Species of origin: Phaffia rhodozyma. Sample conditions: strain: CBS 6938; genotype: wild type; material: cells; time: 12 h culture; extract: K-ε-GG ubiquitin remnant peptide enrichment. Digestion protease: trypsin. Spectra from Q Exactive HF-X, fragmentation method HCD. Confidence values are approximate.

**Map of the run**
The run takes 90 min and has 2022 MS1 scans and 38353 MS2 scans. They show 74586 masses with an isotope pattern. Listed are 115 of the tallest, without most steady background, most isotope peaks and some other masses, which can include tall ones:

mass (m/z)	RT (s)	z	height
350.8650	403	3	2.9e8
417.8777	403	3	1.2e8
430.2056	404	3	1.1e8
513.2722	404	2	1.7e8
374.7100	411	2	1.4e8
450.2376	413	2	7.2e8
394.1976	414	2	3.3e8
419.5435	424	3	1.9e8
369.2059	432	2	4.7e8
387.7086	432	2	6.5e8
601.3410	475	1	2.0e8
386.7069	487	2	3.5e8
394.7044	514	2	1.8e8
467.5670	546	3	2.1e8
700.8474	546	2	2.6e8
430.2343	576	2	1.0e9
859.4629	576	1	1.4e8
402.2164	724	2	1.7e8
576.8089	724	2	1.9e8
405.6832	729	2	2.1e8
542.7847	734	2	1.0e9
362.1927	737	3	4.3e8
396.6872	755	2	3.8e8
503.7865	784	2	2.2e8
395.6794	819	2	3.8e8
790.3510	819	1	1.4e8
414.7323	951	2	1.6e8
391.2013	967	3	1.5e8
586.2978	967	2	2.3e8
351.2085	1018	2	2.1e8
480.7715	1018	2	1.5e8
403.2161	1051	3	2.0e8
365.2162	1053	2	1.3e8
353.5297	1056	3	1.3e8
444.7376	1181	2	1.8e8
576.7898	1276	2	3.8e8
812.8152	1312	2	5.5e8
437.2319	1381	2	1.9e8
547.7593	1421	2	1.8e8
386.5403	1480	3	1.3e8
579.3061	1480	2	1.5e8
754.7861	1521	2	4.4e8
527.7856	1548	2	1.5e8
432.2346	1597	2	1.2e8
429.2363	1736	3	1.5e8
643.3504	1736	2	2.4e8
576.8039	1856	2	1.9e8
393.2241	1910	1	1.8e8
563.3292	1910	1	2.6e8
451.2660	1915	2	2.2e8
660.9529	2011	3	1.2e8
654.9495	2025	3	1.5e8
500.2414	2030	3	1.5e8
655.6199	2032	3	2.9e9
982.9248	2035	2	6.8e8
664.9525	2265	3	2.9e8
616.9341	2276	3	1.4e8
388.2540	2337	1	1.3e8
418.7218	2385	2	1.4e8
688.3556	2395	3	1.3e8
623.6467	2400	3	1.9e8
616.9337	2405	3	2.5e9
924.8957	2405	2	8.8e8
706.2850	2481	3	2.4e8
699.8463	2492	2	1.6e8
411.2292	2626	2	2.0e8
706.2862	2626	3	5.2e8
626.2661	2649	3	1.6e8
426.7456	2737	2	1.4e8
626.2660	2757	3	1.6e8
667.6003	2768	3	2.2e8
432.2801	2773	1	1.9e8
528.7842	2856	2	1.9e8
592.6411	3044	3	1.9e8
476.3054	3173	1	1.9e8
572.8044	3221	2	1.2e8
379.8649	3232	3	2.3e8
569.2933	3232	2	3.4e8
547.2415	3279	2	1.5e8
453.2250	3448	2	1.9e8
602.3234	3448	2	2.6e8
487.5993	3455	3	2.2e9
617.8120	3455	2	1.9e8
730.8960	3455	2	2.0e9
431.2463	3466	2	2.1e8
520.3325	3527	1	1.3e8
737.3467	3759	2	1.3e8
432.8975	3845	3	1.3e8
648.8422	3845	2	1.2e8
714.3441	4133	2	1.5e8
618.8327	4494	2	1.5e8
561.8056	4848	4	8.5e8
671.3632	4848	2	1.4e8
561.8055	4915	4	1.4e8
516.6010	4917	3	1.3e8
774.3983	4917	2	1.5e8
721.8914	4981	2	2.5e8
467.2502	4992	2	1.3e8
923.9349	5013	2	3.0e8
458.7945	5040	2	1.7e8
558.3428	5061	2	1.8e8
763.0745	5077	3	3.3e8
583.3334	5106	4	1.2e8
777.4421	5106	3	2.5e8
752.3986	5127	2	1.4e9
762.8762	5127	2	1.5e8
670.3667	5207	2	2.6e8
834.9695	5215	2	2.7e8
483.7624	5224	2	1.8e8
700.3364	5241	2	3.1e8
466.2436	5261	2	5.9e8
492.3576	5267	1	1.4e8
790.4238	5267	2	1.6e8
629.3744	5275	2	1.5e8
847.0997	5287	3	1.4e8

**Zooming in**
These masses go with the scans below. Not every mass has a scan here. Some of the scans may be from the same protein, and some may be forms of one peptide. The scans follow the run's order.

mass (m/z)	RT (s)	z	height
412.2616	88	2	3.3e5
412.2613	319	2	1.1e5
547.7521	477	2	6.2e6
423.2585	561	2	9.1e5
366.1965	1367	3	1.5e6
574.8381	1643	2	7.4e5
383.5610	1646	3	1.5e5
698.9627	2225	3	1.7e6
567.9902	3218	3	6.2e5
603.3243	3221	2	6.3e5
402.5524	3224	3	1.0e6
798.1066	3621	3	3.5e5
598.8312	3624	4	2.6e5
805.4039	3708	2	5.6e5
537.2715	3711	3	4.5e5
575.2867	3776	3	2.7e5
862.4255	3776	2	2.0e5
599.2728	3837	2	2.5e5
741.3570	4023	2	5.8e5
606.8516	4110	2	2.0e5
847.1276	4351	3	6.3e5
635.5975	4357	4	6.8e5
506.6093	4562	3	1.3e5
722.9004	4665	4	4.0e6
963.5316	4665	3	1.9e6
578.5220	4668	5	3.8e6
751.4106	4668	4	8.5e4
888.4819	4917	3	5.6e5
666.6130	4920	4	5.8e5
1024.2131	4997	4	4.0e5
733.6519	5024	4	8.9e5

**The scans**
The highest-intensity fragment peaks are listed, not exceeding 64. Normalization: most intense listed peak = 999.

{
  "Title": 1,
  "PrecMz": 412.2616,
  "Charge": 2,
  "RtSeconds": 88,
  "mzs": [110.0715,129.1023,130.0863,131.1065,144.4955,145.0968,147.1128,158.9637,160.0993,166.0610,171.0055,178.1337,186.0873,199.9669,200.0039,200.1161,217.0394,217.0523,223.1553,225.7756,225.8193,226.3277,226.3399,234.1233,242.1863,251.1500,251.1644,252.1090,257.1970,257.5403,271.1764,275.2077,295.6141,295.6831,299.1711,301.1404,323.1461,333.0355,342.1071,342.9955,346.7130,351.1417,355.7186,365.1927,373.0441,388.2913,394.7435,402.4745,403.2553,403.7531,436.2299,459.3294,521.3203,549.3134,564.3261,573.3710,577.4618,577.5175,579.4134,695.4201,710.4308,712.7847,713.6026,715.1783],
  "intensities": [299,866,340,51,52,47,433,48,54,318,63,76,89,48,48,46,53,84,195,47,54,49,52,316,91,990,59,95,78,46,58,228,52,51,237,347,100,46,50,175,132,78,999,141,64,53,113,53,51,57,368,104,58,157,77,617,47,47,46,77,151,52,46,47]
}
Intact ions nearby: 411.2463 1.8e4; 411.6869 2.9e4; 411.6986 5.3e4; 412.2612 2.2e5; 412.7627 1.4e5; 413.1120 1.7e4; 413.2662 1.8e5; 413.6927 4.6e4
Call: LHNALKK (99%)
Source protein: Nascent polypeptide-associated complex subunit beta (A0A0F7SK58, Phaffia rhodozyma)
Peak assignments: 355.72 y6++ | 251.15 b2 | 129.10 y1-H2O | 573.37 y5 | 147.11 y1 | 436.23 b4 | 130.09 y1-NH3 | 110.07 imm. H | 299.17 internal NAL | 275.21 y2 | 223.16 a2 | 549.31 b5 | 710.43 y6 | 365.19 b3 | 459.33 y4 | 323.15 internal HNA | 252.11 internal HN | 242.19 internal LK | 186.09 internal NA | 257.20 y2-H2O | 521.32 a5 | 388.29 y3 | 403.26 parent-H2O++

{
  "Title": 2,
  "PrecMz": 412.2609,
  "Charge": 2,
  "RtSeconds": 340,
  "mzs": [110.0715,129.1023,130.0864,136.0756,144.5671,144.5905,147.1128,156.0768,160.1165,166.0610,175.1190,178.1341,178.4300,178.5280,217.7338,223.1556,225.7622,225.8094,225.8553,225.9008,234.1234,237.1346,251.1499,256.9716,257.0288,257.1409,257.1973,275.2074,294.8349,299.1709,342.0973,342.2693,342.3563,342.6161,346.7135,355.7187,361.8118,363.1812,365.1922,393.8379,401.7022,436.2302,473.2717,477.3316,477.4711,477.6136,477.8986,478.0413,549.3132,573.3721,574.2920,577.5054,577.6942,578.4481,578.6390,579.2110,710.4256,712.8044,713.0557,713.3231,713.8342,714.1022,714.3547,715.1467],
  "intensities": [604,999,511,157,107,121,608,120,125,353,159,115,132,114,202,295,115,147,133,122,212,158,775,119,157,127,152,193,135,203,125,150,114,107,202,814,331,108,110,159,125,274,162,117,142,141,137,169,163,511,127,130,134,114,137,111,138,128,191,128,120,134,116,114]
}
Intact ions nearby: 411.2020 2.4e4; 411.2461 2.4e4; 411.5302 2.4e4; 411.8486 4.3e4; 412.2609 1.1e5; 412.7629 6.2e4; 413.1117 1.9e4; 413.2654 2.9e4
The same precursor as scan 1, but 4 min later. Shared peaks include scan 1's b3, b4, b5, y1, y2, y5, y6 and y6++.
Call: LHNALKK (99%)
Source protein: Nascent polypeptide-associated complex subunit beta (A0A0F7SK58, Phaffia rhodozyma)
Peak assignments: 129.10 y1-H2O | 355.72 y6++ | 251.15 b2 | 147.11 y1 | 110.07 imm. H | 130.09 y1-NH3 | 573.37 y5 | 223.16 a2 | 436.23 b4 | 299.17 internal NAL | 275.21 y2 | 549.31 b5 | 257.20 y2-H2O | 710.43 y6 | 365.19 b3

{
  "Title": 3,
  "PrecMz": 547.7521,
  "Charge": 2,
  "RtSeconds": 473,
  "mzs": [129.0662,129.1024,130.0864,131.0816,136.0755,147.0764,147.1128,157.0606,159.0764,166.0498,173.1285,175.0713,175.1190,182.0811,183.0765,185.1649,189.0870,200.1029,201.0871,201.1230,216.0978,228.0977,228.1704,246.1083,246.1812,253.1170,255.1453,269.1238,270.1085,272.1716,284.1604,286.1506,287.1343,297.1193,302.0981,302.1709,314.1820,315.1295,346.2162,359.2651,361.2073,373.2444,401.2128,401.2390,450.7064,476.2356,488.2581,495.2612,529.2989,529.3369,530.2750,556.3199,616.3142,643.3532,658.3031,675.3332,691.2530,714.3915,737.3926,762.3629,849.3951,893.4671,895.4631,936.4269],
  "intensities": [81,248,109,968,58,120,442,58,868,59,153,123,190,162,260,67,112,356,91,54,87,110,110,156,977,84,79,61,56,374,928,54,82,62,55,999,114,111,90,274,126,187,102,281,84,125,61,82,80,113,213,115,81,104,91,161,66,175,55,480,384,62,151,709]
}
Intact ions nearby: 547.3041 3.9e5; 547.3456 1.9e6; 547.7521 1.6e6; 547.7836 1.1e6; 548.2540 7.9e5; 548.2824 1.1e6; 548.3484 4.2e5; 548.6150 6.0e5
Call: SASSSQADDVK (99%)
Source protein: Nascent polypeptide-associated complex subunit beta (A0A0F7SK58, Phaffia rhodozyma)
Peak assignments: 246.18 y2 | 131.08 a2 | 159.08 b2 | 936.43 y9 | 762.36 y7 | 147.11 y1 | 849.40 y8 | 200.10 internal QA | 129.10 y1-H2O | 675.33 y6 | 246.11 b3 | 361.21 y3 | 476.24 y4 | 175.07 internal SS | 147.08 internal SS-CO | 315.13 b4-H2O | 228.17 y2-H2O | 228.10 b3-H2O | 130.09 y1-NH3 | 658.30 y6-NH3 | 216.10 internal SQ | 287.13 internal SQA | 269.12 internal SQA-H2O | 157.06 internal SS-H2O | 302.10 internal ADD

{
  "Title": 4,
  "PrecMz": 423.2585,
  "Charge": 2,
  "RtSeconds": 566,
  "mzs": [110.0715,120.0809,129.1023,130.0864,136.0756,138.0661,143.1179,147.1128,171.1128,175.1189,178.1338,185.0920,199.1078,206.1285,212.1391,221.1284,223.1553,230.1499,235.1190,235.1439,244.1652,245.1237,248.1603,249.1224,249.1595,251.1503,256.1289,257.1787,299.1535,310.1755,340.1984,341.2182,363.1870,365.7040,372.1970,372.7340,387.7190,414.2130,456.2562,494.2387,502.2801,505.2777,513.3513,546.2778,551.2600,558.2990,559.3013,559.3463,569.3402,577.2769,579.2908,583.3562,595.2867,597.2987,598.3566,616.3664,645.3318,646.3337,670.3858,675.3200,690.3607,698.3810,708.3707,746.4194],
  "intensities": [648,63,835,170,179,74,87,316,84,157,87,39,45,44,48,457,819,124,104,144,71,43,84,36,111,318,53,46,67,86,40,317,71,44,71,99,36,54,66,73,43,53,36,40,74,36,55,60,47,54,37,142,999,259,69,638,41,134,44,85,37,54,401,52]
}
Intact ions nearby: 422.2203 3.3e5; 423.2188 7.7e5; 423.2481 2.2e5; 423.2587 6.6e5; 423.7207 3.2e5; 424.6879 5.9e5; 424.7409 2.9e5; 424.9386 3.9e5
Call: TKGPTLTK (99%)
Source protein: Alpha-mannosidase (A0A0F7SV05, Phaffia rhodozyma)
Peak assignments: 129.10 y1-H2O | 616.37 y6 | 147.11 y1 | 130.09 y1-NH3 | 230.15 b2 | 372.73 y7++ | 248.16 y2 | 598.36 b6 | 559.35 y5 | 212.14 b2-H2O

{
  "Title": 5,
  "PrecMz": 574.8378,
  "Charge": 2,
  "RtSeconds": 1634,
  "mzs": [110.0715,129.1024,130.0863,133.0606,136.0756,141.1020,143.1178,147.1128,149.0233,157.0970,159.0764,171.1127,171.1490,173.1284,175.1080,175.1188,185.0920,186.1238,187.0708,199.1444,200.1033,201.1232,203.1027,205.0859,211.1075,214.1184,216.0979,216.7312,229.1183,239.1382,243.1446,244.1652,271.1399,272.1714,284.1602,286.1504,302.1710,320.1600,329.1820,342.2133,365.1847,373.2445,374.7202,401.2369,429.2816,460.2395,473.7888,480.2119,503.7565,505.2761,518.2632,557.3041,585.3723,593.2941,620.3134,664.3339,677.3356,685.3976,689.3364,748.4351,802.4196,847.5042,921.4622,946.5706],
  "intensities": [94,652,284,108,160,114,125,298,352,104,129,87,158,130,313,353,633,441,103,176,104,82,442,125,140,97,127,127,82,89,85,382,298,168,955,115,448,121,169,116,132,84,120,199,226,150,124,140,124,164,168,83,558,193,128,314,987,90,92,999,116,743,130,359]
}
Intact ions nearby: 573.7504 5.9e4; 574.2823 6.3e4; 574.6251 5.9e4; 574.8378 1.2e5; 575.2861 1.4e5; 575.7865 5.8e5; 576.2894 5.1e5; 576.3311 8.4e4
Call: TTVVYGVGKPK (99%)
Source protein: Nascent polypeptide-associated complex subunit beta (A0A0F7SK58, Phaffia rhodozyma)
Peak assignments: 748.44 y7 | 284.16 b3-H2O | 847.50 y8 | 129.10 y1-H2O | 185.09 b2-H2O | 585.37 y6 | 302.17 b3 | 203.10 b2 | 186.12 internal GK | 244.17 y2 | 946.57 y9 | 175.11 a2 | 147.11 y1 | 130.09 y1-NH3 | 429.28 y4 | 401.24 b4 | 199.14 internal VV | 136.08 imm. Y | 171.15 internal VV-CO | 173.13 internal TV-CO | 473.79 y9++ | 320.16 internal VYG | 374.72 y7++ | 342.21 internal GVGK | 157.10 internal GV | 214.12 internal GVG | 373.24 a4 | 201.12 internal TV

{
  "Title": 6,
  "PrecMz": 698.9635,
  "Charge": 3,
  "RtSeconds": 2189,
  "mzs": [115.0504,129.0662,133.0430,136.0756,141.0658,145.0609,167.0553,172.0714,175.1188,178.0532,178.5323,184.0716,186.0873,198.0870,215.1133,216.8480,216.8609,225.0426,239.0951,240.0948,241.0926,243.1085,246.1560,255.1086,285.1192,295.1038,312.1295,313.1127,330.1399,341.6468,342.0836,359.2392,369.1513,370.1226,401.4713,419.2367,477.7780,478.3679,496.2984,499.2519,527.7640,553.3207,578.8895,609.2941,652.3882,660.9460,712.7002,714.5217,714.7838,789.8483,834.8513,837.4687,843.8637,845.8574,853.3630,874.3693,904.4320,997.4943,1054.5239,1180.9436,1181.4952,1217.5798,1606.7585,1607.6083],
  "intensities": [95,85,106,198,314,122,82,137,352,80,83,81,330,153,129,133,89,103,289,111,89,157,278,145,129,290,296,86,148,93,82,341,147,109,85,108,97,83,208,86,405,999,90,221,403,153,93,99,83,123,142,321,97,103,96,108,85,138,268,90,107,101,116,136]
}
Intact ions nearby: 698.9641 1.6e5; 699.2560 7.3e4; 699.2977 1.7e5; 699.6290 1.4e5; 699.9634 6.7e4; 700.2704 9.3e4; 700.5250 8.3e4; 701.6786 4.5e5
Call: none found

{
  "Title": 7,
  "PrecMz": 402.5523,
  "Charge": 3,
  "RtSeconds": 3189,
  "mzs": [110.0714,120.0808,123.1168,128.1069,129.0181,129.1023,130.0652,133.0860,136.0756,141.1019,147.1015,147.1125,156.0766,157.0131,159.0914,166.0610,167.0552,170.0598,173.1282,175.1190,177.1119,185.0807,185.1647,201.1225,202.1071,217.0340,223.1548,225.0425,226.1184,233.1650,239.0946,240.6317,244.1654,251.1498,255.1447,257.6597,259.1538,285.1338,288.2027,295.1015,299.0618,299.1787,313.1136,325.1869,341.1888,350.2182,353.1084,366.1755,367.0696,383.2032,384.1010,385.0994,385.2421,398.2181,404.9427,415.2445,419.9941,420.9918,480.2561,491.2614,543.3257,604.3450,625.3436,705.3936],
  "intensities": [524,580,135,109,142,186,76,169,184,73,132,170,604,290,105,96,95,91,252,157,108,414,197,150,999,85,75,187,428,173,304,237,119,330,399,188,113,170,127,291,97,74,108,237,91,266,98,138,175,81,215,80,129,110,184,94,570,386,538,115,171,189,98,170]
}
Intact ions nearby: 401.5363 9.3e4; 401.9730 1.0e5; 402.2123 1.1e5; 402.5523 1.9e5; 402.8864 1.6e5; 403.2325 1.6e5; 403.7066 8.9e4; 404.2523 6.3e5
Call: VLHFQTPQVH (99%)
Source protein: Nascent polypeptide-associated complex subunit beta (A0A0F7SK58, Phaffia rhodozyma)
Peak assignments: 156.08 y1 | 120.08 imm. F | 480.26 y4 | 110.07 imm. H | 255.14 y2 | 350.22 b3 | 325.19 internal PQV | 240.63 y4++ | 185.16 a2 | 366.18 y3-NH3 | 398.22 internal LHF | 625.34 b5 | 383.20 y3

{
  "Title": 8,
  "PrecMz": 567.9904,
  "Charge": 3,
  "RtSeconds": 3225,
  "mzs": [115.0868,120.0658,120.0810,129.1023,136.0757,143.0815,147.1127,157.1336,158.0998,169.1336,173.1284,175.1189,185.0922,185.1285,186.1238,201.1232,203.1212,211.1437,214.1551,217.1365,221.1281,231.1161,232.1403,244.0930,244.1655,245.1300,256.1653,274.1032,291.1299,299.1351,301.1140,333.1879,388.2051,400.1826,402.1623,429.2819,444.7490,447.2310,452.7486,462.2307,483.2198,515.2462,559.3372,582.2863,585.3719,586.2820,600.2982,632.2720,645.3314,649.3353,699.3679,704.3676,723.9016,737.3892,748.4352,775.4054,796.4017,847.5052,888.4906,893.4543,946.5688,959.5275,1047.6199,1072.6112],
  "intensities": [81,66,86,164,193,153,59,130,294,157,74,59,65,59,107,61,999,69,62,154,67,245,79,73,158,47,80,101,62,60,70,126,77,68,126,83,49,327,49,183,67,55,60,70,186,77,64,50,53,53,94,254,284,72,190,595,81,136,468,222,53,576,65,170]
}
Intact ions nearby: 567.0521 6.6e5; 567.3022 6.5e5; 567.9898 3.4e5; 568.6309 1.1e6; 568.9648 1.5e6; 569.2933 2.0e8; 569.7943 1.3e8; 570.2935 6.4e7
Relative to scan 5, this peptide measures about 553.29 Da heavier. Shared peaks include that scan's y1, y2, y4, y6, y7, y8 and y9.
Call: AALPSNTTVVYGVGKPK (99%)
Source protein: Nascent polypeptide-associated complex subunit beta (A0A0F7SK58, Phaffia rhodozyma)
Peak assignments: 723.90 y14++ | 136.08 imm. Y | 748.44 y7 | 585.37 y6 | 129.10 y1-H2O | 244.17 y2 | 143.08 b2 | 847.51 y8 | 429.28 y4 | 115.09 a2 | 256.17 b3 | 1047.62 y10 | 147.11 y1 | 946.57 y9

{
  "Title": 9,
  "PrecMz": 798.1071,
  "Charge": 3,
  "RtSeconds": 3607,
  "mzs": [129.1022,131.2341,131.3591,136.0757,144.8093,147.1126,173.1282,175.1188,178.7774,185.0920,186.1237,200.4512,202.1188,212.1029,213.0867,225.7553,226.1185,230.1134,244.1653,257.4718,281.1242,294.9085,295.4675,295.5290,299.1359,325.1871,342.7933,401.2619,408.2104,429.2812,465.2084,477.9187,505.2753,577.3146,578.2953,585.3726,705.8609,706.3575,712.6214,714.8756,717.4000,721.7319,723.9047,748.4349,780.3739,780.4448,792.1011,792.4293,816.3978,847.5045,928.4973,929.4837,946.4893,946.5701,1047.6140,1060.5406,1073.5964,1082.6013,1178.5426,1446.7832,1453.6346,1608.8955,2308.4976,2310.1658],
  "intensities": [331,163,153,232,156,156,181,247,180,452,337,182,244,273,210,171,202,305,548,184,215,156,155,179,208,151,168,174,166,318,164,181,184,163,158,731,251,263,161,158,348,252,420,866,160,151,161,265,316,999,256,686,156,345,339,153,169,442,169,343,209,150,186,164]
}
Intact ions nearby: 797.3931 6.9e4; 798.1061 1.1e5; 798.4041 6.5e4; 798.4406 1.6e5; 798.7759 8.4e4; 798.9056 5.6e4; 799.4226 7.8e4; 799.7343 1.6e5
Against scan 8, this peptide measures about 690.35 Da heavier. Recurring here: that scan's y2, y4, y6, y7, y8, y9, y10 and y14++.
Call: QTPQVHAALPSNTTVVYGVGKPK (99%)
Source protein: Nascent polypeptide-associated complex subunit beta (A0A0F7SK58, Phaffia rhodozyma)
Peak assignments: 847.50 y8 | 748.43 y7 | 585.37 y6 | 929.48 b9-NH3 | 244.17 y2 | 185.09 internal PS | 723.90 y14++ | 946.57 y9 | 1446.78 y14 | 1047.61 y10 | 186.12 internal GK | 129.10 y1-H2O | 429.28 y4 | 816.40 b8-NH3 | 230.11 b2 | 212.10 b2-H2O | 792.43 parent-NH3+++ | 928.50 b9-H2O | 721.73 y21+++ | 202.12 a2 | 136.08 imm. Y | 281.12 internal PSN-H2O | 213.09 b2-NH3 | 299.14 internal PSN | 226.12 internal PQ | 1073.60 y21-NH3++ | 408.21 b8-H2O++ | 792.10 parent-H2O+++ | 147.11 y1 | 325.19 internal PQV | 780.44 y15++

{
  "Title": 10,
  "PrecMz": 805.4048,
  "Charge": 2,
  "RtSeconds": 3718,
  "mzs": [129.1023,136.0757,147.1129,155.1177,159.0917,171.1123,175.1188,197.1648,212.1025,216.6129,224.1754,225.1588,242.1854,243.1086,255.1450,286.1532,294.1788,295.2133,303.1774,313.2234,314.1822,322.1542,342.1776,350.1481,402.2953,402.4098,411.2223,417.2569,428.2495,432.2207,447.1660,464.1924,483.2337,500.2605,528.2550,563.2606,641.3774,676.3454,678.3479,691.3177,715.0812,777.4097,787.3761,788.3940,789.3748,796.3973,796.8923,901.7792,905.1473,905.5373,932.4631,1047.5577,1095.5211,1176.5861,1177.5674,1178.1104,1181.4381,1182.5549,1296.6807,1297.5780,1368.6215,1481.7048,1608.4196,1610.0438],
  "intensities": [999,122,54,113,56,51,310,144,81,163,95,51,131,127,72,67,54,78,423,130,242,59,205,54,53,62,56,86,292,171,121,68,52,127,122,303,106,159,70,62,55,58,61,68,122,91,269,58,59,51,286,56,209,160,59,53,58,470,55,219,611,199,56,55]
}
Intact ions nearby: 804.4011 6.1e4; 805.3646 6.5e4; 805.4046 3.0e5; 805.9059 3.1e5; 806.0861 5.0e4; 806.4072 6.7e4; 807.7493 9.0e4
Call: KLADSYQQIMEQR (99%)
Source protein: Nascent polypeptide-associated complex subunit beta (A0A0F7SK58, Phaffia rhodozyma)
Peak assignments: 1368.62 y11 | 1182.55 y9 | 303.18 y2 | 175.12 y1 | 563.26 y4 | 428.25 b4 | 932.46 y7 | 796.89 parent-NH3++ | 1297.58 y10 | 1095.52 y8 | 1481.70 y12 | 432.22 y3 | 676.35 y5 | 242.19 b2 | 313.22 b3 | 136.08 imm. Y | 789.37 b7-NH3 | 224.18 b2-H2O | 796.40 parent-H2O++ | 295.21 b3-H2O | 678.35 b6 | 788.39 b7-H2O | 286.15 y2-NH3 | 787.38 y6-NH3 | 1047.56 b9 | 411.22 b4-NH3 | 225.16 b2-NH3

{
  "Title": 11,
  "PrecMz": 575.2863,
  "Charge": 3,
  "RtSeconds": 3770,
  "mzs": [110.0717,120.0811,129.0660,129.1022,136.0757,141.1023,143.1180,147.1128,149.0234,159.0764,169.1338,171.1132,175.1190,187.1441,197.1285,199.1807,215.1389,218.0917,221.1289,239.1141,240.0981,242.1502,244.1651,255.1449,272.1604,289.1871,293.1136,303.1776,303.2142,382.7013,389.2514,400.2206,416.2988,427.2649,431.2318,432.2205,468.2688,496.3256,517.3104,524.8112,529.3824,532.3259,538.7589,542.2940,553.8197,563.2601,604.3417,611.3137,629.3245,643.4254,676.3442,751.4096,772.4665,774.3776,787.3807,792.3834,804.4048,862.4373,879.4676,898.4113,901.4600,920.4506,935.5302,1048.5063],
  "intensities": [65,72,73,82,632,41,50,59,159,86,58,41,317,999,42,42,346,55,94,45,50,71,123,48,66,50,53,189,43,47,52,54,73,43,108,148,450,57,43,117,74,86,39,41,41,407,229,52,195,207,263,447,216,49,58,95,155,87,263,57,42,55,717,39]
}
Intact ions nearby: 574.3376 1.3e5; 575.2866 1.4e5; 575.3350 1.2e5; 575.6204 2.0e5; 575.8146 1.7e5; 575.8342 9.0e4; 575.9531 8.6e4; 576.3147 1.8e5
Relative to scan 10, the neutral mass is about 114.04 Da heavier. The peaks in common include that scan's y1, y2, y3, y4 and y5. Shifted by that mass: that scan's b3 to 427.26, b4 to 542.29, b6 to 792.38.
Call: K(gg)LADSYQQIMEQR (99%)
Source protein: Nascent polypeptide-associated complex subunit beta (A0A0F7SK58, Phaffia rhodozyma)
Peak assignments: 136.08 imm. Y | 563.26 y4 | 175.12 y1 | 676.34 y5 | 629.32 b5 | 303.18 y2 | 804.40 y6 | 432.22 y3 | 792.38 b6 | 787.38 y6-NH3 | 920.45 b7 | 611.31 b5-H2O | 774.38 b6-H2O | 427.26 b3 | 542.29 b4 | 1048.51 b8
Probable second peptide in the scan: TGLQFSQTLR (2+), giving 159.08 b2 | 272.16 b3 | 389.25 y3 | 400.22 b4 | 517.31 y4 | 604.34 y5 | 751.41 y6 | 879.47 y7

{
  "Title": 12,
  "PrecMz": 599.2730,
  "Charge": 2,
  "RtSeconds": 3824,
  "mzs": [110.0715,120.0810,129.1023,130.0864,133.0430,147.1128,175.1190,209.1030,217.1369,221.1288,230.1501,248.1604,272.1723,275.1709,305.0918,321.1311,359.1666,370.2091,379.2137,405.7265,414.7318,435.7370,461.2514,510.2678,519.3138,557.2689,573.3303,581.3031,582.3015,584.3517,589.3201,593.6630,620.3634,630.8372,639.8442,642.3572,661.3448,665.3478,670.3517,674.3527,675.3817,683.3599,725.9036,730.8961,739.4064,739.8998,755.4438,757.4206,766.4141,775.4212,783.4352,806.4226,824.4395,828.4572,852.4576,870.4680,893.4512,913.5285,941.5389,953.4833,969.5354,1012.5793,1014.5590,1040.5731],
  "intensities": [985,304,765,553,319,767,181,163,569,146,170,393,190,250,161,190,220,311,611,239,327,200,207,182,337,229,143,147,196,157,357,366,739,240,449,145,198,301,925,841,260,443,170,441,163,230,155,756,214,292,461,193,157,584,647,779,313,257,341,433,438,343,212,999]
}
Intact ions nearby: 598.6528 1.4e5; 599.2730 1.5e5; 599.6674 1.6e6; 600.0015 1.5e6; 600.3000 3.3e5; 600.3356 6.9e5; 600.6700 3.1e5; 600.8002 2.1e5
Call: SGC(cam)SMTLWGAK (90%)
Source protein: Alpha-mannosidase (A0A0F7SV05, Phaffia rhodozyma)
Peak assignments: 147.11 y1 | 129.10 y1-H2O | 130.09 y1-NH3 | 133.04 imm. C(cam) | 893.45 y8 | 675.38 y6 | 275.17 y3 | 461.25 y4 | 806.42 y7 | 305.09 b3
Probable second peptide in the scan: SDRPTLLSVAHTSLATK (3+), giving 248.16 y2 | 359.17 b3 | 519.31 y5 | 557.27 b5 | 620.36 y6 | 670.35 b6 | 757.42 y7 | 783.44 b7 | 828.46 y8 | 870.47 b8 | 969.54 b9 | 1014.56 y10 | 1040.57 b10

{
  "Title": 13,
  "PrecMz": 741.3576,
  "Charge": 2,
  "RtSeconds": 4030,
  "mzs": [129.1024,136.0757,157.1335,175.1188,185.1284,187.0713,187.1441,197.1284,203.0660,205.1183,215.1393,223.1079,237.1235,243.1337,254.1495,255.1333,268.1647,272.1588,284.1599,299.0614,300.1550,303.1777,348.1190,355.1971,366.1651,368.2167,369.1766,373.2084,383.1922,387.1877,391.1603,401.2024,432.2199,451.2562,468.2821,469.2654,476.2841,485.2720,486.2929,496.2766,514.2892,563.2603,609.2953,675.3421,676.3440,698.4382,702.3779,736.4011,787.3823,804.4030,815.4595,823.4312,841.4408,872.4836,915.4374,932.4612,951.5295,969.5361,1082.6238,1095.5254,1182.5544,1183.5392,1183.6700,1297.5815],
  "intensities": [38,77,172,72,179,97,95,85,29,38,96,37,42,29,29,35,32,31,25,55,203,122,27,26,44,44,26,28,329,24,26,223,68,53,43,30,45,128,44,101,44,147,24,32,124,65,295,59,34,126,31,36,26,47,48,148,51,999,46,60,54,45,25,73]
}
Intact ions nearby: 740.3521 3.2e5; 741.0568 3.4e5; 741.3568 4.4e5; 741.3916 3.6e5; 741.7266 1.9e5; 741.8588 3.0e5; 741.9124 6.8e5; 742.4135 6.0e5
Compared with scan 10, this peptide measures about 128.09 Da lighter. Recurring here: scan 10's y2, y3, y4, y5, y7, y8, y9 and y10. Shifted by that mass: that scan's b3 to 185.13 (b2 here), b4 to 300.16 (b3 here).
Call: LADSYQQIMEQR (99%)
Source protein: Nascent polypeptide-associated complex subunit beta (A0A0F7SK58, Phaffia rhodozyma)
Peak assignments: 300.16 b3 | 185.13 b2 | 157.13 a2 | 932.46 y7 | 563.26 y4 | 804.40 y6 | 676.34 y5 | 303.18 y2 | 136.08 imm. Y | 1297.58 y10 | 175.12 y1 | 432.22 y3 | 1095.53 y8 | 1182.55 y9 | 915.44 y7-NH3 | 787.38 y6-NH3 | 272.16 a3 | 369.18 b4-H2O | 387.19 b4

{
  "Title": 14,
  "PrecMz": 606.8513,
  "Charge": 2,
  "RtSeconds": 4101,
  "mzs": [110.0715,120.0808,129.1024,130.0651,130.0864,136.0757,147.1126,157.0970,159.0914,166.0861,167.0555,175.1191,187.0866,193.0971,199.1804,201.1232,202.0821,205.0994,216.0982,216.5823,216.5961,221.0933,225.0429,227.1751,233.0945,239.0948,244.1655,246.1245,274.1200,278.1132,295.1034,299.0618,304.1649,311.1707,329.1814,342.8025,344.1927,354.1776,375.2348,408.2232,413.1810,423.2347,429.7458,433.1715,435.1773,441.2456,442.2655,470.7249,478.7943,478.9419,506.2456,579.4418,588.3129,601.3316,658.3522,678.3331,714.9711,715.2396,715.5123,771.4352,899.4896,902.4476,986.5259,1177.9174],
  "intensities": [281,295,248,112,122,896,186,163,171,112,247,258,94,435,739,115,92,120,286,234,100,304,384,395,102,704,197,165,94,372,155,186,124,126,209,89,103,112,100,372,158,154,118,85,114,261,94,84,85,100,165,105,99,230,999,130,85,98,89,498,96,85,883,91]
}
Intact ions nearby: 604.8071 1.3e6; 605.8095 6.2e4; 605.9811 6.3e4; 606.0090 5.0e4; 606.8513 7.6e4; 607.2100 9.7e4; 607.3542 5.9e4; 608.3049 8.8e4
Call: ILSQLGPESLR (99%)
Source protein: Nascent polypeptide-associated complex subunit beta (A0A0F7SK58, Phaffia rhodozyma)
Peak assignments: 658.35 y6 | 986.53 y9 | 199.18 a2 | 771.44 y7 | 227.18 b2 | 441.25 y8-H2O++ | 175.12 y1 | 601.33 y5 | 329.18 internal LSQ | 311.17 internal LSQ-H2O | 375.23 y3 | 899.49 y8 | 442.27 b4

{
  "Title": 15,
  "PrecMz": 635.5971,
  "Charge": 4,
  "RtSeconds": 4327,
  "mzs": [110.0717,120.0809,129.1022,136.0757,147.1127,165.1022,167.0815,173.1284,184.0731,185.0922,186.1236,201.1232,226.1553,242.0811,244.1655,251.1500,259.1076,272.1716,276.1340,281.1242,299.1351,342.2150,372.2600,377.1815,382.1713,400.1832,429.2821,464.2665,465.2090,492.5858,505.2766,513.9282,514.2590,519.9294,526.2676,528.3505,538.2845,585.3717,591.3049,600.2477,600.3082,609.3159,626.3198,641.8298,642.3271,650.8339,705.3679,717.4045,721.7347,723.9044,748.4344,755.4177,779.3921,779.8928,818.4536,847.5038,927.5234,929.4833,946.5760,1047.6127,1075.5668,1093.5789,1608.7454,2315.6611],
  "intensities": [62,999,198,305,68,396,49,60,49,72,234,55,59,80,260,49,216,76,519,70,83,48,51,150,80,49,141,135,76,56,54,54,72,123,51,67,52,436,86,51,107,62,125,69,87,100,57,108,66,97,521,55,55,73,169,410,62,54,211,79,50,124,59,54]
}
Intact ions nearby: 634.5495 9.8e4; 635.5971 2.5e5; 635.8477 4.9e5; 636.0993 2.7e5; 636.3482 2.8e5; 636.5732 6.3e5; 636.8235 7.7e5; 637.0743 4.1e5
Relative to scan 9, this peptide measures about 147.06 Da heavier. The peaks in common include scan 9's y4, y6, y7, y8, y9, y10, y14++ and y21+++. Shifted by that mass: scan 9's b2 to 377.18 (b3 here).
Call: FQTPQVHAALPSNTTVVYGVGKPK (99%)
Source protein: Nascent polypeptide-associated complex subunit beta (A0A0F7SK58, Phaffia rhodozyma)
Peak assignments: 120.08 imm. F | 748.43 y7 | 276.13 b2 | 585.37 y6 | 847.50 y8 | 136.08 imm. Y | 244.17 y2 | 186.12 internal GK | 259.11 b2-NH3 | 946.58 y9 | 129.10 y1-H2O | 377.18 b3 | 429.28 y4 | 1093.58 b10 | 723.90 y14++ | 299.14 internal PSN | 1047.61 y10 | 185.09 internal PS | 281.12 internal PSN-H2O | 147.11 y1 | 528.35 y5 | 721.73 y21+++ | 110.07 imm. H | 173.13 internal TV-CO | 226.16 y2-H2O | 201.12 internal TV | 755.42 y22+++ | 538.28 b10-H2O++ | 372.26 y3 | 1075.57 b10-H2O | 167.08 internal PS-H2O | 400.18 internal PSNT | 342.22 internal GVGK

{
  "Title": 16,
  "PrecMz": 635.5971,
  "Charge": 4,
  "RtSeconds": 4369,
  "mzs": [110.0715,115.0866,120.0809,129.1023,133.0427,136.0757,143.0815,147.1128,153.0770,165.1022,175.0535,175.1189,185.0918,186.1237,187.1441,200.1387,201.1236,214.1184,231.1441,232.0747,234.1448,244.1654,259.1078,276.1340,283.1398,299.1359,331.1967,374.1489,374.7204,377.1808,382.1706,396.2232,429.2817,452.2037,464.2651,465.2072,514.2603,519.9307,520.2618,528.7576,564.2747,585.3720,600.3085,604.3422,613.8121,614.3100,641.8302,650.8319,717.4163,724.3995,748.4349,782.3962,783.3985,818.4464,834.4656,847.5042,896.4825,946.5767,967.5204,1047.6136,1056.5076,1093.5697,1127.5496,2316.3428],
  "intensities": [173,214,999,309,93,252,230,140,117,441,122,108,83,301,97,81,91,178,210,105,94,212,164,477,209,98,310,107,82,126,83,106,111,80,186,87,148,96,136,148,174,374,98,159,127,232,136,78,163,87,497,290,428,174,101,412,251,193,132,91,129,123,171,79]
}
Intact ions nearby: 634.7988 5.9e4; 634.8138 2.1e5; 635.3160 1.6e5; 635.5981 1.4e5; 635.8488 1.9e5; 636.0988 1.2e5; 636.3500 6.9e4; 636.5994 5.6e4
The same precursor as scan 15. Recurring here: that scan's y1, y2, y4, y6, y7, y8, y9 and y10.
Call: FQTPQVHAALPSNTTVVYGVGKPK (90%)
Source protein: Nascent polypeptide-associated complex subunit beta (A0A0F7SK58, Phaffia rhodozyma)
Peak assignments: 120.08 imm. F | 748.43 y7 | 276.13 b2 | 847.50 y8 | 585.37 y6 | 129.10 y1-H2O | 136.08 imm. Y | 244.17 y2 | 946.58 y9 | 214.12 internal GVG | 110.07 imm. H | 259.11 b2-NH3 | 147.11 y1 | 377.18 b3 | 1093.57 b10 | 429.28 y4 | 299.14 internal PSN | 1047.61 y10 | 374.72 y7++

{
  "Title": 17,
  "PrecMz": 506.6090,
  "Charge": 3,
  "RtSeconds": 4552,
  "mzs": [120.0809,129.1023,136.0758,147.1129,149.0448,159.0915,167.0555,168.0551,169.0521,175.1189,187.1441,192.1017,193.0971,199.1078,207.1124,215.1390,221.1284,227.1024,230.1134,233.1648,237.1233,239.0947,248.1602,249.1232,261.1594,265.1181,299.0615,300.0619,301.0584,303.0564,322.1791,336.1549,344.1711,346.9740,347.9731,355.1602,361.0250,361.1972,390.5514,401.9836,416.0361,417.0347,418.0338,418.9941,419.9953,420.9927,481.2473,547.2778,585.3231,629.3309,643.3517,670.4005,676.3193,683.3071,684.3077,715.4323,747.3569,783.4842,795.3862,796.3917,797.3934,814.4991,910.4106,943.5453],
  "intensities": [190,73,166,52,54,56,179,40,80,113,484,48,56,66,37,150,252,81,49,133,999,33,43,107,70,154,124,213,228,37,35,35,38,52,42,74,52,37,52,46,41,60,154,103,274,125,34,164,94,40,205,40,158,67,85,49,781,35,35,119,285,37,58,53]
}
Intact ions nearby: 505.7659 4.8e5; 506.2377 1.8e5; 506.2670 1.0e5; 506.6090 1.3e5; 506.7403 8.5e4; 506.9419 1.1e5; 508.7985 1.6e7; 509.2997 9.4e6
Call: LFFPEQLPEK(gg)R (90%)
Source protein: 3-methyladenine DNA glycosidase (A0A0F7SVF6, Phaffia rhodozyma)
Peak assignments: 643.35 y4 | 120.08 imm. F | 233.16 a2 | 175.12 y1 | 261.16 b2 | 629.33 y9++ | 322.18 y4++
Probable second peptide in the scan: TYAEWWR (2+), giving 265.12 b2 | 336.15 b3 | 361.20 y2 | 547.28 y3 | 676.32 y4 | 747.36 y5

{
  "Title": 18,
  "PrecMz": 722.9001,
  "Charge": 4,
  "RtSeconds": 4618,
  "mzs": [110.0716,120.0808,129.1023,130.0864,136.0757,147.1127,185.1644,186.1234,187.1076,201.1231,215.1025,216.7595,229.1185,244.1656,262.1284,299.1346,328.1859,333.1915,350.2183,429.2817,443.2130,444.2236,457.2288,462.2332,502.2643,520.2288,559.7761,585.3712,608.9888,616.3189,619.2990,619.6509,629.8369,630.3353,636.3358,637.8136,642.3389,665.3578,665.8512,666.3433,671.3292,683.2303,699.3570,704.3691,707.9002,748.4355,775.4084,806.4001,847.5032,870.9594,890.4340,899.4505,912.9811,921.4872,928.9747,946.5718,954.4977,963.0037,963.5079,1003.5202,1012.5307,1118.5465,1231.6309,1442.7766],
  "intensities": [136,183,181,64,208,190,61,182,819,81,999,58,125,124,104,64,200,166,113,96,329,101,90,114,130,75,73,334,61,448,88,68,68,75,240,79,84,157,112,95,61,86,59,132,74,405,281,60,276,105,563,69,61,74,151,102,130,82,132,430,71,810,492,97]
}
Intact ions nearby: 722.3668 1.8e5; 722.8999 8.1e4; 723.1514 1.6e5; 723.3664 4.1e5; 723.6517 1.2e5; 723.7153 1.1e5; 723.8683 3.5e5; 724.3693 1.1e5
Against scan 15, this peptide measures about 349.21 Da heavier. Recurring here: scan 15's y1, y2, y4, y6, y7, y8 and y9. Moved by the same mass: scan 15's b10 to 1442.78 (b13 here).
Call: VLHFQTPQVHAALPSNTTVVYGVGKPK (99%)
Source protein: Nascent polypeptide-associated complex subunit beta (A0A0F7SK58, Phaffia rhodozyma)
Peak assignments: 748.44 y7 | 585.37 y6 | 847.50 y8 | 136.08 imm. Y | 147.11 y1 | 120.08 imm. F | 129.10 y1-H2O | 665.36 b12++ | 110.07 imm. H | 963.51 b18-H2O++ isotope | 244.17 y2 | 350.22 b3 | 870.96 b16++ | 946.57 y9 | 1442.78 b13 | 429.28 y4 | 963.00 b18-H2O++ | 630.34 b11++ isotope | 921.49 b17++ | 1012.53 b19-H2O++ | 629.84 b11++ | 299.13 internal PSN | 130.09 y1-NH3 | 912.98 b17-NH3++ | 185.16 a2

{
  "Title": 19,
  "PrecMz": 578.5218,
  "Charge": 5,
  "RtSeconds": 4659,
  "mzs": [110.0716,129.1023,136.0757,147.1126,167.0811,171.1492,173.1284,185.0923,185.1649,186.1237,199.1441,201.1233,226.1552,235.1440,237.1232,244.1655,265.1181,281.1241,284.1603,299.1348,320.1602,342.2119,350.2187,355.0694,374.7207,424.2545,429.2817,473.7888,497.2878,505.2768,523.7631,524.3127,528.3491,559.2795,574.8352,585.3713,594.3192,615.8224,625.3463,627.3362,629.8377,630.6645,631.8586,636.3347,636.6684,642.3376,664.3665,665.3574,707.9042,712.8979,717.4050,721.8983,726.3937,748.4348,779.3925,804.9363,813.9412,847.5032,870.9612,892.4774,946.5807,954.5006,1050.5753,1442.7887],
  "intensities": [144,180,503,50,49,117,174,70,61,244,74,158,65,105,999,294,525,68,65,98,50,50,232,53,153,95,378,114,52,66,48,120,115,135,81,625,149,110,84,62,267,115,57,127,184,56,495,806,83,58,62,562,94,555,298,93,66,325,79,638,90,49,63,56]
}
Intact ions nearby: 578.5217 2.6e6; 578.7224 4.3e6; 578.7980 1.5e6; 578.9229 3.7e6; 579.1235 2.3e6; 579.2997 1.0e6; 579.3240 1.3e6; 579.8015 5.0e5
The same neutral mass as scan 18, in a different charge state. Recurring here: that scan's b13, b16++, y1, y2, y4, y6, y7 and y8.
Call: VLHFQTPQVHAALPSNTTVVYGVGKPK (99%)
Source protein: Nascent polypeptide-associated complex subunit beta (A0A0F7SK58, Phaffia rhodozyma)
Peak assignments: 665.36 b12++ | 585.37 y6 | 721.90 b13++ | 748.43 y7 | 136.08 imm. Y | 429.28 y4 | 847.50 y8 | 244.17 y2 | 629.84 b11++ | 186.12 internal GK | 350.22 b3 | 129.10 y1-H2O | 173.13 internal TV-CO | 201.12 internal TV | 374.72 y7++ | 594.32 b10++ | 110.07 imm. H | 524.31 y10++ | 171.15 internal VV-CO | 528.35 y5 | 473.79 y9++ | 299.13 internal PSN | 424.25 y8++ | 726.39 b6 | 804.94 b15-H2O++ | 625.35 b5 | 574.84 y11++ | 870.96 b16++ | 199.14 internal VV | 185.09 internal PS | 281.12 internal PSN-H2O | 813.94 b15++ | 226.16 y2-H2O | 1050.58 b9 | 185.16 a2 | 712.90 b13-H2O++ | 631.86 y12++ | 1442.79 b13 | 497.29 b4 | 147.11 y1 | 320.16 internal VYG | 342.21 internal GVGK | 167.08 internal PS-H2O

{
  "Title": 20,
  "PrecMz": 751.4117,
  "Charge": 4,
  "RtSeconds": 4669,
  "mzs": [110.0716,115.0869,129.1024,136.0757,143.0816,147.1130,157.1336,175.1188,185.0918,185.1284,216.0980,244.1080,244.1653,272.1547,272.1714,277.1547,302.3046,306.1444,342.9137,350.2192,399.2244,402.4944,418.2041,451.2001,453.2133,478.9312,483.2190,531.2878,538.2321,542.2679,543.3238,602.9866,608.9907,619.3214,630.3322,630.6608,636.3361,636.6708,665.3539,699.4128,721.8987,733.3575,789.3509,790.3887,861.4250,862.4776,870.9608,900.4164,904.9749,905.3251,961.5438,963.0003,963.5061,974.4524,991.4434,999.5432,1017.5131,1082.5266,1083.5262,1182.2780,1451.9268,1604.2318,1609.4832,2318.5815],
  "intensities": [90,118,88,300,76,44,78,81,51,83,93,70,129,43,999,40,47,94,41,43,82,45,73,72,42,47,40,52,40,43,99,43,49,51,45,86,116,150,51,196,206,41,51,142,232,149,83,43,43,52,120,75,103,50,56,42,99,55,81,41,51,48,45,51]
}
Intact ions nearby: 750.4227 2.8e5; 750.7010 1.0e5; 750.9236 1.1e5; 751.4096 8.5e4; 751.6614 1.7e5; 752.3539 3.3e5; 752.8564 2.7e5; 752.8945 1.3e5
Compared with scan 19, this peptide measures about 114.05 Da heavier. The peaks in common include that scan's b3, b12++, b13++, b16++, y1 and y2. Moved by the same mass: scan 19's y4 to 543.32, y6 to 699.41, y7 to 862.48, y8 to 961.54.
Call: VLHFQTPQVHAALPSNTTVVYGVGK(gg)PK (90%)
Source protein: Nascent polypeptide-associated complex subunit beta (A0A0F7SK58, Phaffia rhodozyma)
Peak assignments: 136.08 imm. Y | 721.90 b13++ | 699.41 y6 | 862.48 y7 | 244.17 y2 | 961.54 y8 | 115.09 internal AA-CO | 963.51 b18-NH3++ | 543.32 y4 | 216.10 internal NT | 110.07 imm. H | 129.10 y1-H2O | 185.13 internal AL | 870.96 b16++ | 157.13 internal AL-CO | 143.08 internal AA | 963.00 b18-H2O++ | 185.09 internal PS | 665.35 b12++ | 147.11 y1 | 350.22 b3
Probable second peptide in the scan: GWDQGVAGMAIGGER (2+), giving 175.12 y1 | 244.11 b2 | 418.20 y4 | 531.29 y5 | 790.39 y8 | 861.43 y9 | 1017.51 y11

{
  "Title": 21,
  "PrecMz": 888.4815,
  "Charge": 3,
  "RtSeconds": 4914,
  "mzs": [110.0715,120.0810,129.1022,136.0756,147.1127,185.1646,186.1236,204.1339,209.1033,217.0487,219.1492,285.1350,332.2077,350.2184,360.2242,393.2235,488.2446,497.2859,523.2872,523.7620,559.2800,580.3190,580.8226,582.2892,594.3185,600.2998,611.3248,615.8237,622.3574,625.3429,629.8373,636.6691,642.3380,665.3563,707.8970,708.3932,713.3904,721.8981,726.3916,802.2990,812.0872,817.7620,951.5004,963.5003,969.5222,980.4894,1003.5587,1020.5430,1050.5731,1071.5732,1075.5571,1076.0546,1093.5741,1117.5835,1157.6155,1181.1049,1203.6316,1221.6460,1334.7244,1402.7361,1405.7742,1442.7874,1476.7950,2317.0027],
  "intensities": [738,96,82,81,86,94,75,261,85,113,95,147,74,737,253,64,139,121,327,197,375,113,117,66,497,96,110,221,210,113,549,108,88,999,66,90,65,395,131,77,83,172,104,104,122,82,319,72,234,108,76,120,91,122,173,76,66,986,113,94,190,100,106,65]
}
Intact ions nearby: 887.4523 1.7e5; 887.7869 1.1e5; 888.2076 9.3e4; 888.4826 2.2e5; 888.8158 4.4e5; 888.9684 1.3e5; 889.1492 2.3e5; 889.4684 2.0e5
Compared with scan 18, this peptide measures about 225.15 Da lighter. Shared peaks include that scan's b3, b11++, b12++, b13 and y1. Moved by the same mass: that scan's y4 to 204.13 (y2 here), y6 to 360.22 (y4 here), y7 to 523.29 (y5 here), y8 to 622.36 (y6 here).
Call: VLHFQTPQVHAALPSNTTVVYGVGK (99%)
Source protein: Nascent polypeptide-associated complex subunit beta (A0A0F7SK58, Phaffia rhodozyma)
Peak assignments: 665.36 b12++ | 1221.65 y12 | 110.07 imm. H | 350.22 b3 | 629.84 b11++ | 594.32 b10++ | 721.90 b13++ | 523.29 y5 | 204.13 y2 | 360.22 y4 | 1050.57 b9 | 622.36 y6 | 1405.77 y14 | 1157.62 y22++ | 817.76 y23+++ | 285.14 internal HF | 726.39 b6 | 969.52 y19++ | 497.29 b4 | 1076.05 y21-NH3++ isotope | 625.34 b5 | 1334.72 y13 | 611.32 y12++ | 1476.80 y15 | 963.50 b18-NH3++ | 951.50 b8 | 1442.79 b13 | 120.08 imm. F | 600.30 internal PSNTTV | 185.16 a2 | 147.11 y1 | 209.10 internal HA | 129.10 y1-H2O | 136.08 imm. Y | 1075.56 y21-NH3++ | 186.12 y2-H2O | 332.21 b3-H2O | 1020.54 y10-NH3 | 1203.63 y12-H2O | 713.39 b13-NH3++ | 393.22 internal HAAL

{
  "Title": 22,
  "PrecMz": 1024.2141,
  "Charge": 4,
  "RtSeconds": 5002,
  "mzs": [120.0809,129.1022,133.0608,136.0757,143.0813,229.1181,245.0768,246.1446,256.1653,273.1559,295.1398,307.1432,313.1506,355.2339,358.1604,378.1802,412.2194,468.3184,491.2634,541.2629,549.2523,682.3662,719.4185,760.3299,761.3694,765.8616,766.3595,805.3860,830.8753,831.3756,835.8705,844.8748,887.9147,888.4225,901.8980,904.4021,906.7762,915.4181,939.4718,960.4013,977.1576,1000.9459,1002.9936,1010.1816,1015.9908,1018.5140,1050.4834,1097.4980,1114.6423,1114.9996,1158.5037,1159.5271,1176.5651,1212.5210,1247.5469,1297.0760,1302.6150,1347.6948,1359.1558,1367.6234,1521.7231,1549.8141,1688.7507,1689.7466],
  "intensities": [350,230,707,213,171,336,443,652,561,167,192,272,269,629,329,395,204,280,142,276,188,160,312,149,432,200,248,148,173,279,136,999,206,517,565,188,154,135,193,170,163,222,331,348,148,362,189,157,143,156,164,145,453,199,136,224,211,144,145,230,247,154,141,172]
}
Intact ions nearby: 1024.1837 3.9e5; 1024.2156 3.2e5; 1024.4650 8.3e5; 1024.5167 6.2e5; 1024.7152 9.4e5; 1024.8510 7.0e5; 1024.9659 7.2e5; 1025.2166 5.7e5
Call: KQMEGADAEKAEDEGVPSQVESFEVEDEANK(gg)LDELN (90%)
Source protein: Nascent polypeptide-associated complex subunit beta (A0A0F7SK58, Phaffia rhodozyma)
Peak assignments: 844.87 b16++ | 133.06 y1 | 246.14 y2 | 120.08 b2-H2O++ | 229.12 y2-NH3 | 358.16 y3-NH3 | 831.38 b8 | 541.26 internal PSQVE | 313.15 internal PSQ | 1000.95 b19++ | 412.22 internal VPSQ | 295.14 internal PSQ-H2O | 1050.48 b20++ | 1689.75 b16 isotope | 960.40 b9 | 1158.50 b22++ | 1115.00 b21++ | 760.33 b7 | 1159.53 b11 | 1688.75 b16 | 835.87 b16-H2O++

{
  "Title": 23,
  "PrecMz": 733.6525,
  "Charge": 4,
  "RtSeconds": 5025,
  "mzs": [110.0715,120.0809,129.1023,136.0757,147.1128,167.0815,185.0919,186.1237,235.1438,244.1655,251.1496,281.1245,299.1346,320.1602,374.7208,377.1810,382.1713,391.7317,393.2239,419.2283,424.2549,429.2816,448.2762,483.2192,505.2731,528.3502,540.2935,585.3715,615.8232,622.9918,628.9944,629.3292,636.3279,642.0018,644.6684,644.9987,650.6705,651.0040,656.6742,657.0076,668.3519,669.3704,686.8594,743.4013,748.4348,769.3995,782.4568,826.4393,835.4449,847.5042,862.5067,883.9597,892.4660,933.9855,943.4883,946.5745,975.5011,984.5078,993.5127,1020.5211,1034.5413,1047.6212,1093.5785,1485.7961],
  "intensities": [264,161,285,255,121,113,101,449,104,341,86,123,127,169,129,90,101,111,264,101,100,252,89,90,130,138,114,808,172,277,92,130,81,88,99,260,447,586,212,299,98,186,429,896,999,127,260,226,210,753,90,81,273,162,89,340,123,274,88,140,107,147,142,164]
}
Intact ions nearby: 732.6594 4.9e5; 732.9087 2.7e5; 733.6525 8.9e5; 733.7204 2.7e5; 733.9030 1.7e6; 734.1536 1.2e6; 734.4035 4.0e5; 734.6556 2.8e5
Compared with scan 19, the neutral mass is about 43.01 Da heavier. Recurring here: that scan's y2, y4, y5, y6, y7, y7++, y8 and y8++. Moved by the same mass: that scan's b3 to 393.22, b4 to 540.29, b5 to 668.35, b6 to 769.40, b9 to 1093.58.
Call: (carb)-VLHFQTPQVHAALPSNTTVVYGVGKPK (80%)
Source protein: Nascent polypeptide-associated complex subunit beta (A0A0F7SK58, Phaffia rhodozyma), if the peptide is right
Peak assignments: 748.43 y7 | 743.40 b13++ | 585.37 y6 | 847.50 y8 | 186.12 internal GK | 686.86 b12++ | 244.17 y2 | 946.57 y9 | 129.10 y1-H2O | 984.51 b18-H2O++ | 892.47 b16++ | 393.22 b3 | 110.07 imm. H | 136.08 imm. Y | 429.28 y4 | 826.44 b15-H2O++ | 835.44 b15++ | 615.82 b10++ | 320.16 internal VYG | 1485.80 b13 | 933.99 b17-H2O++ | 120.08 imm. F | 1047.62 y10 | 1093.58 b9 | 528.35 y5 | 629.33 b17+++ isotope | 374.72 y7++ | 299.13 internal PSN | 769.40 b6 | 281.12 internal PSN-H2O | 147.11 y1 | 540.29 b4 | 167.08 internal PS-H2O | 1034.54 b19-NH3++ | 419.23 internal VVYG | 185.09 internal PS | 424.25 y8++ | 668.35 b5 | 628.99 b17+++ | 377.18 internal FQT | 993.51 b18++ | 251.15 internal LH | 883.96 b16-NH3++

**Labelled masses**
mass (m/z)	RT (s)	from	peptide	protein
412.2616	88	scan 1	LHNALKK	Nascent polypeptide-associated complex subunit beta (A0A0F7SK58)
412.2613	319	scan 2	LHNALKK	Nascent polypeptide-associated complex subunit beta (A0A0F7SK58)
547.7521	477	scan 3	SASSSQADDVK	Nascent polypeptide-associated complex subunit beta (A0A0F7SK58)
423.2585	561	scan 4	TKGPTLTK	Alpha-mannosidase (A0A0F7SV05)
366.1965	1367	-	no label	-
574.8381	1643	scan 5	TTVVYGVGKPK	Nascent polypeptide-associated complex subunit beta (A0A0F7SK58)
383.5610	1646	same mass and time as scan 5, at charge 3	TTVVYGVGKPK	Nascent polypeptide-associated complex subunit beta (A0A0F7SK58)
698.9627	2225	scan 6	no label	-
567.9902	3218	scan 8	AALPSNTTVVYGVGKPK	Nascent polypeptide-associated complex subunit beta (A0A0F7SK58)
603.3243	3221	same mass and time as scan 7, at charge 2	VLHFQTPQVH	Nascent polypeptide-associated complex subunit beta (A0A0F7SK58)
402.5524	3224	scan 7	VLHFQTPQVH	Nascent polypeptide-associated complex subunit beta (A0A0F7SK58)
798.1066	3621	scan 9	QTPQVHAALPSNTTVVYGVGKPK	Nascent polypeptide-associated complex subunit beta (A0A0F7SK58)
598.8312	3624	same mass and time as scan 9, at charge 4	QTPQVHAALPSNTTVVYGVGKPK	Nascent polypeptide-associated complex subunit beta (A0A0F7SK58)
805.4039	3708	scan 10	KLADSYQQIMEQR	Nascent polypeptide-associated complex subunit beta (A0A0F7SK58)
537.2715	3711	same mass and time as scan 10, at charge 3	KLADSYQQIMEQR	Nascent polypeptide-associated complex subunit beta (A0A0F7SK58)
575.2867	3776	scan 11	K(gg)LADSYQQIMEQR	Nascent polypeptide-associated complex subunit beta (A0A0F7SK58)
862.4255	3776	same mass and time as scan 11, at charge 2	K(gg)LADSYQQIMEQR	Nascent polypeptide-associated complex subunit beta (A0A0F7SK58)
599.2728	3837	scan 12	SGC(cam)SMTLWGAK	Alpha-mannosidase (A0A0F7SV05)
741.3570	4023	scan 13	LADSYQQIMEQR	Nascent polypeptide-associated complex subunit beta (A0A0F7SK58)
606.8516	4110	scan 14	ILSQLGPESLR	Nascent polypeptide-associated complex subunit beta (A0A0F7SK58)
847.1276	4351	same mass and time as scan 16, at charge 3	FQTPQVHAALPSNTTVVYGVGKPK	Nascent polypeptide-associated complex subunit beta (A0A0F7SK58)
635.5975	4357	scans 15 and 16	FQTPQVHAALPSNTTVVYGVGKPK	Nascent polypeptide-associated complex subunit beta (A0A0F7SK58)
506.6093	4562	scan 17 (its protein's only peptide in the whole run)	LFFPEQLPEK(gg)R	3-methyladenine DNA glycosidase (A0A0F7SVF6) (rests on one peptide)
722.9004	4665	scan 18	VLHFQTPQVHAALPSNTTVVYGVGKPK	Nascent polypeptide-associated complex subunit beta (A0A0F7SK58)
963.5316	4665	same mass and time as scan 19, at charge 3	VLHFQTPQVHAALPSNTTVVYGVGKPK	Nascent polypeptide-associated complex subunit beta (A0A0F7SK58)
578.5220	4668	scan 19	VLHFQTPQVHAALPSNTTVVYGVGKPK	Nascent polypeptide-associated complex subunit beta (A0A0F7SK58)
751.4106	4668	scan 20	VLHFQTPQVHAALPSNTTVVYGVGK(gg)PK	Nascent polypeptide-associated complex subunit beta (A0A0F7SK58)
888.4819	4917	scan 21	VLHFQTPQVHAALPSNTTVVYGVGK	Nascent polypeptide-associated complex subunit beta (A0A0F7SK58)
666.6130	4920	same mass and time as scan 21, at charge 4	VLHFQTPQVHAALPSNTTVVYGVGK	Nascent polypeptide-associated complex subunit beta (A0A0F7SK58)
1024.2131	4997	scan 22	KQMEGADAEKAEDEGVPSQVESFEVEDEANK(gg)LDELN	Nascent polypeptide-associated complex subunit beta (A0A0F7SK58)
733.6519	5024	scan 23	(carb)-VLHFQTPQVHAALPSNTTVVYGVGKPK (uncertain)	Nascent polypeptide-associated complex subunit beta (A0A0F7SK58), if the peptide is right

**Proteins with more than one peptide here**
- Scans 1, 2, 3, 5, 7, 8, 9, 10, 11, 13, 14, 15, 16, 18, 19, 20, 21 and 22: 13 peptides of Nascent polypeptide-associated complex subunit beta (A0A0F7SK58, Phaffia rhodozyma). These scans cover residues 29-46, 67-93 and 102-161 of its 161 residues. Scan 23 may belong here too.
- Scans 4 and 12: 2 peptides of Alpha-mannosidase (A0A0F7SV05, Phaffia rhodozyma). These scans cover residues 1129-1136 and 1440-1450 of its 1812 residues.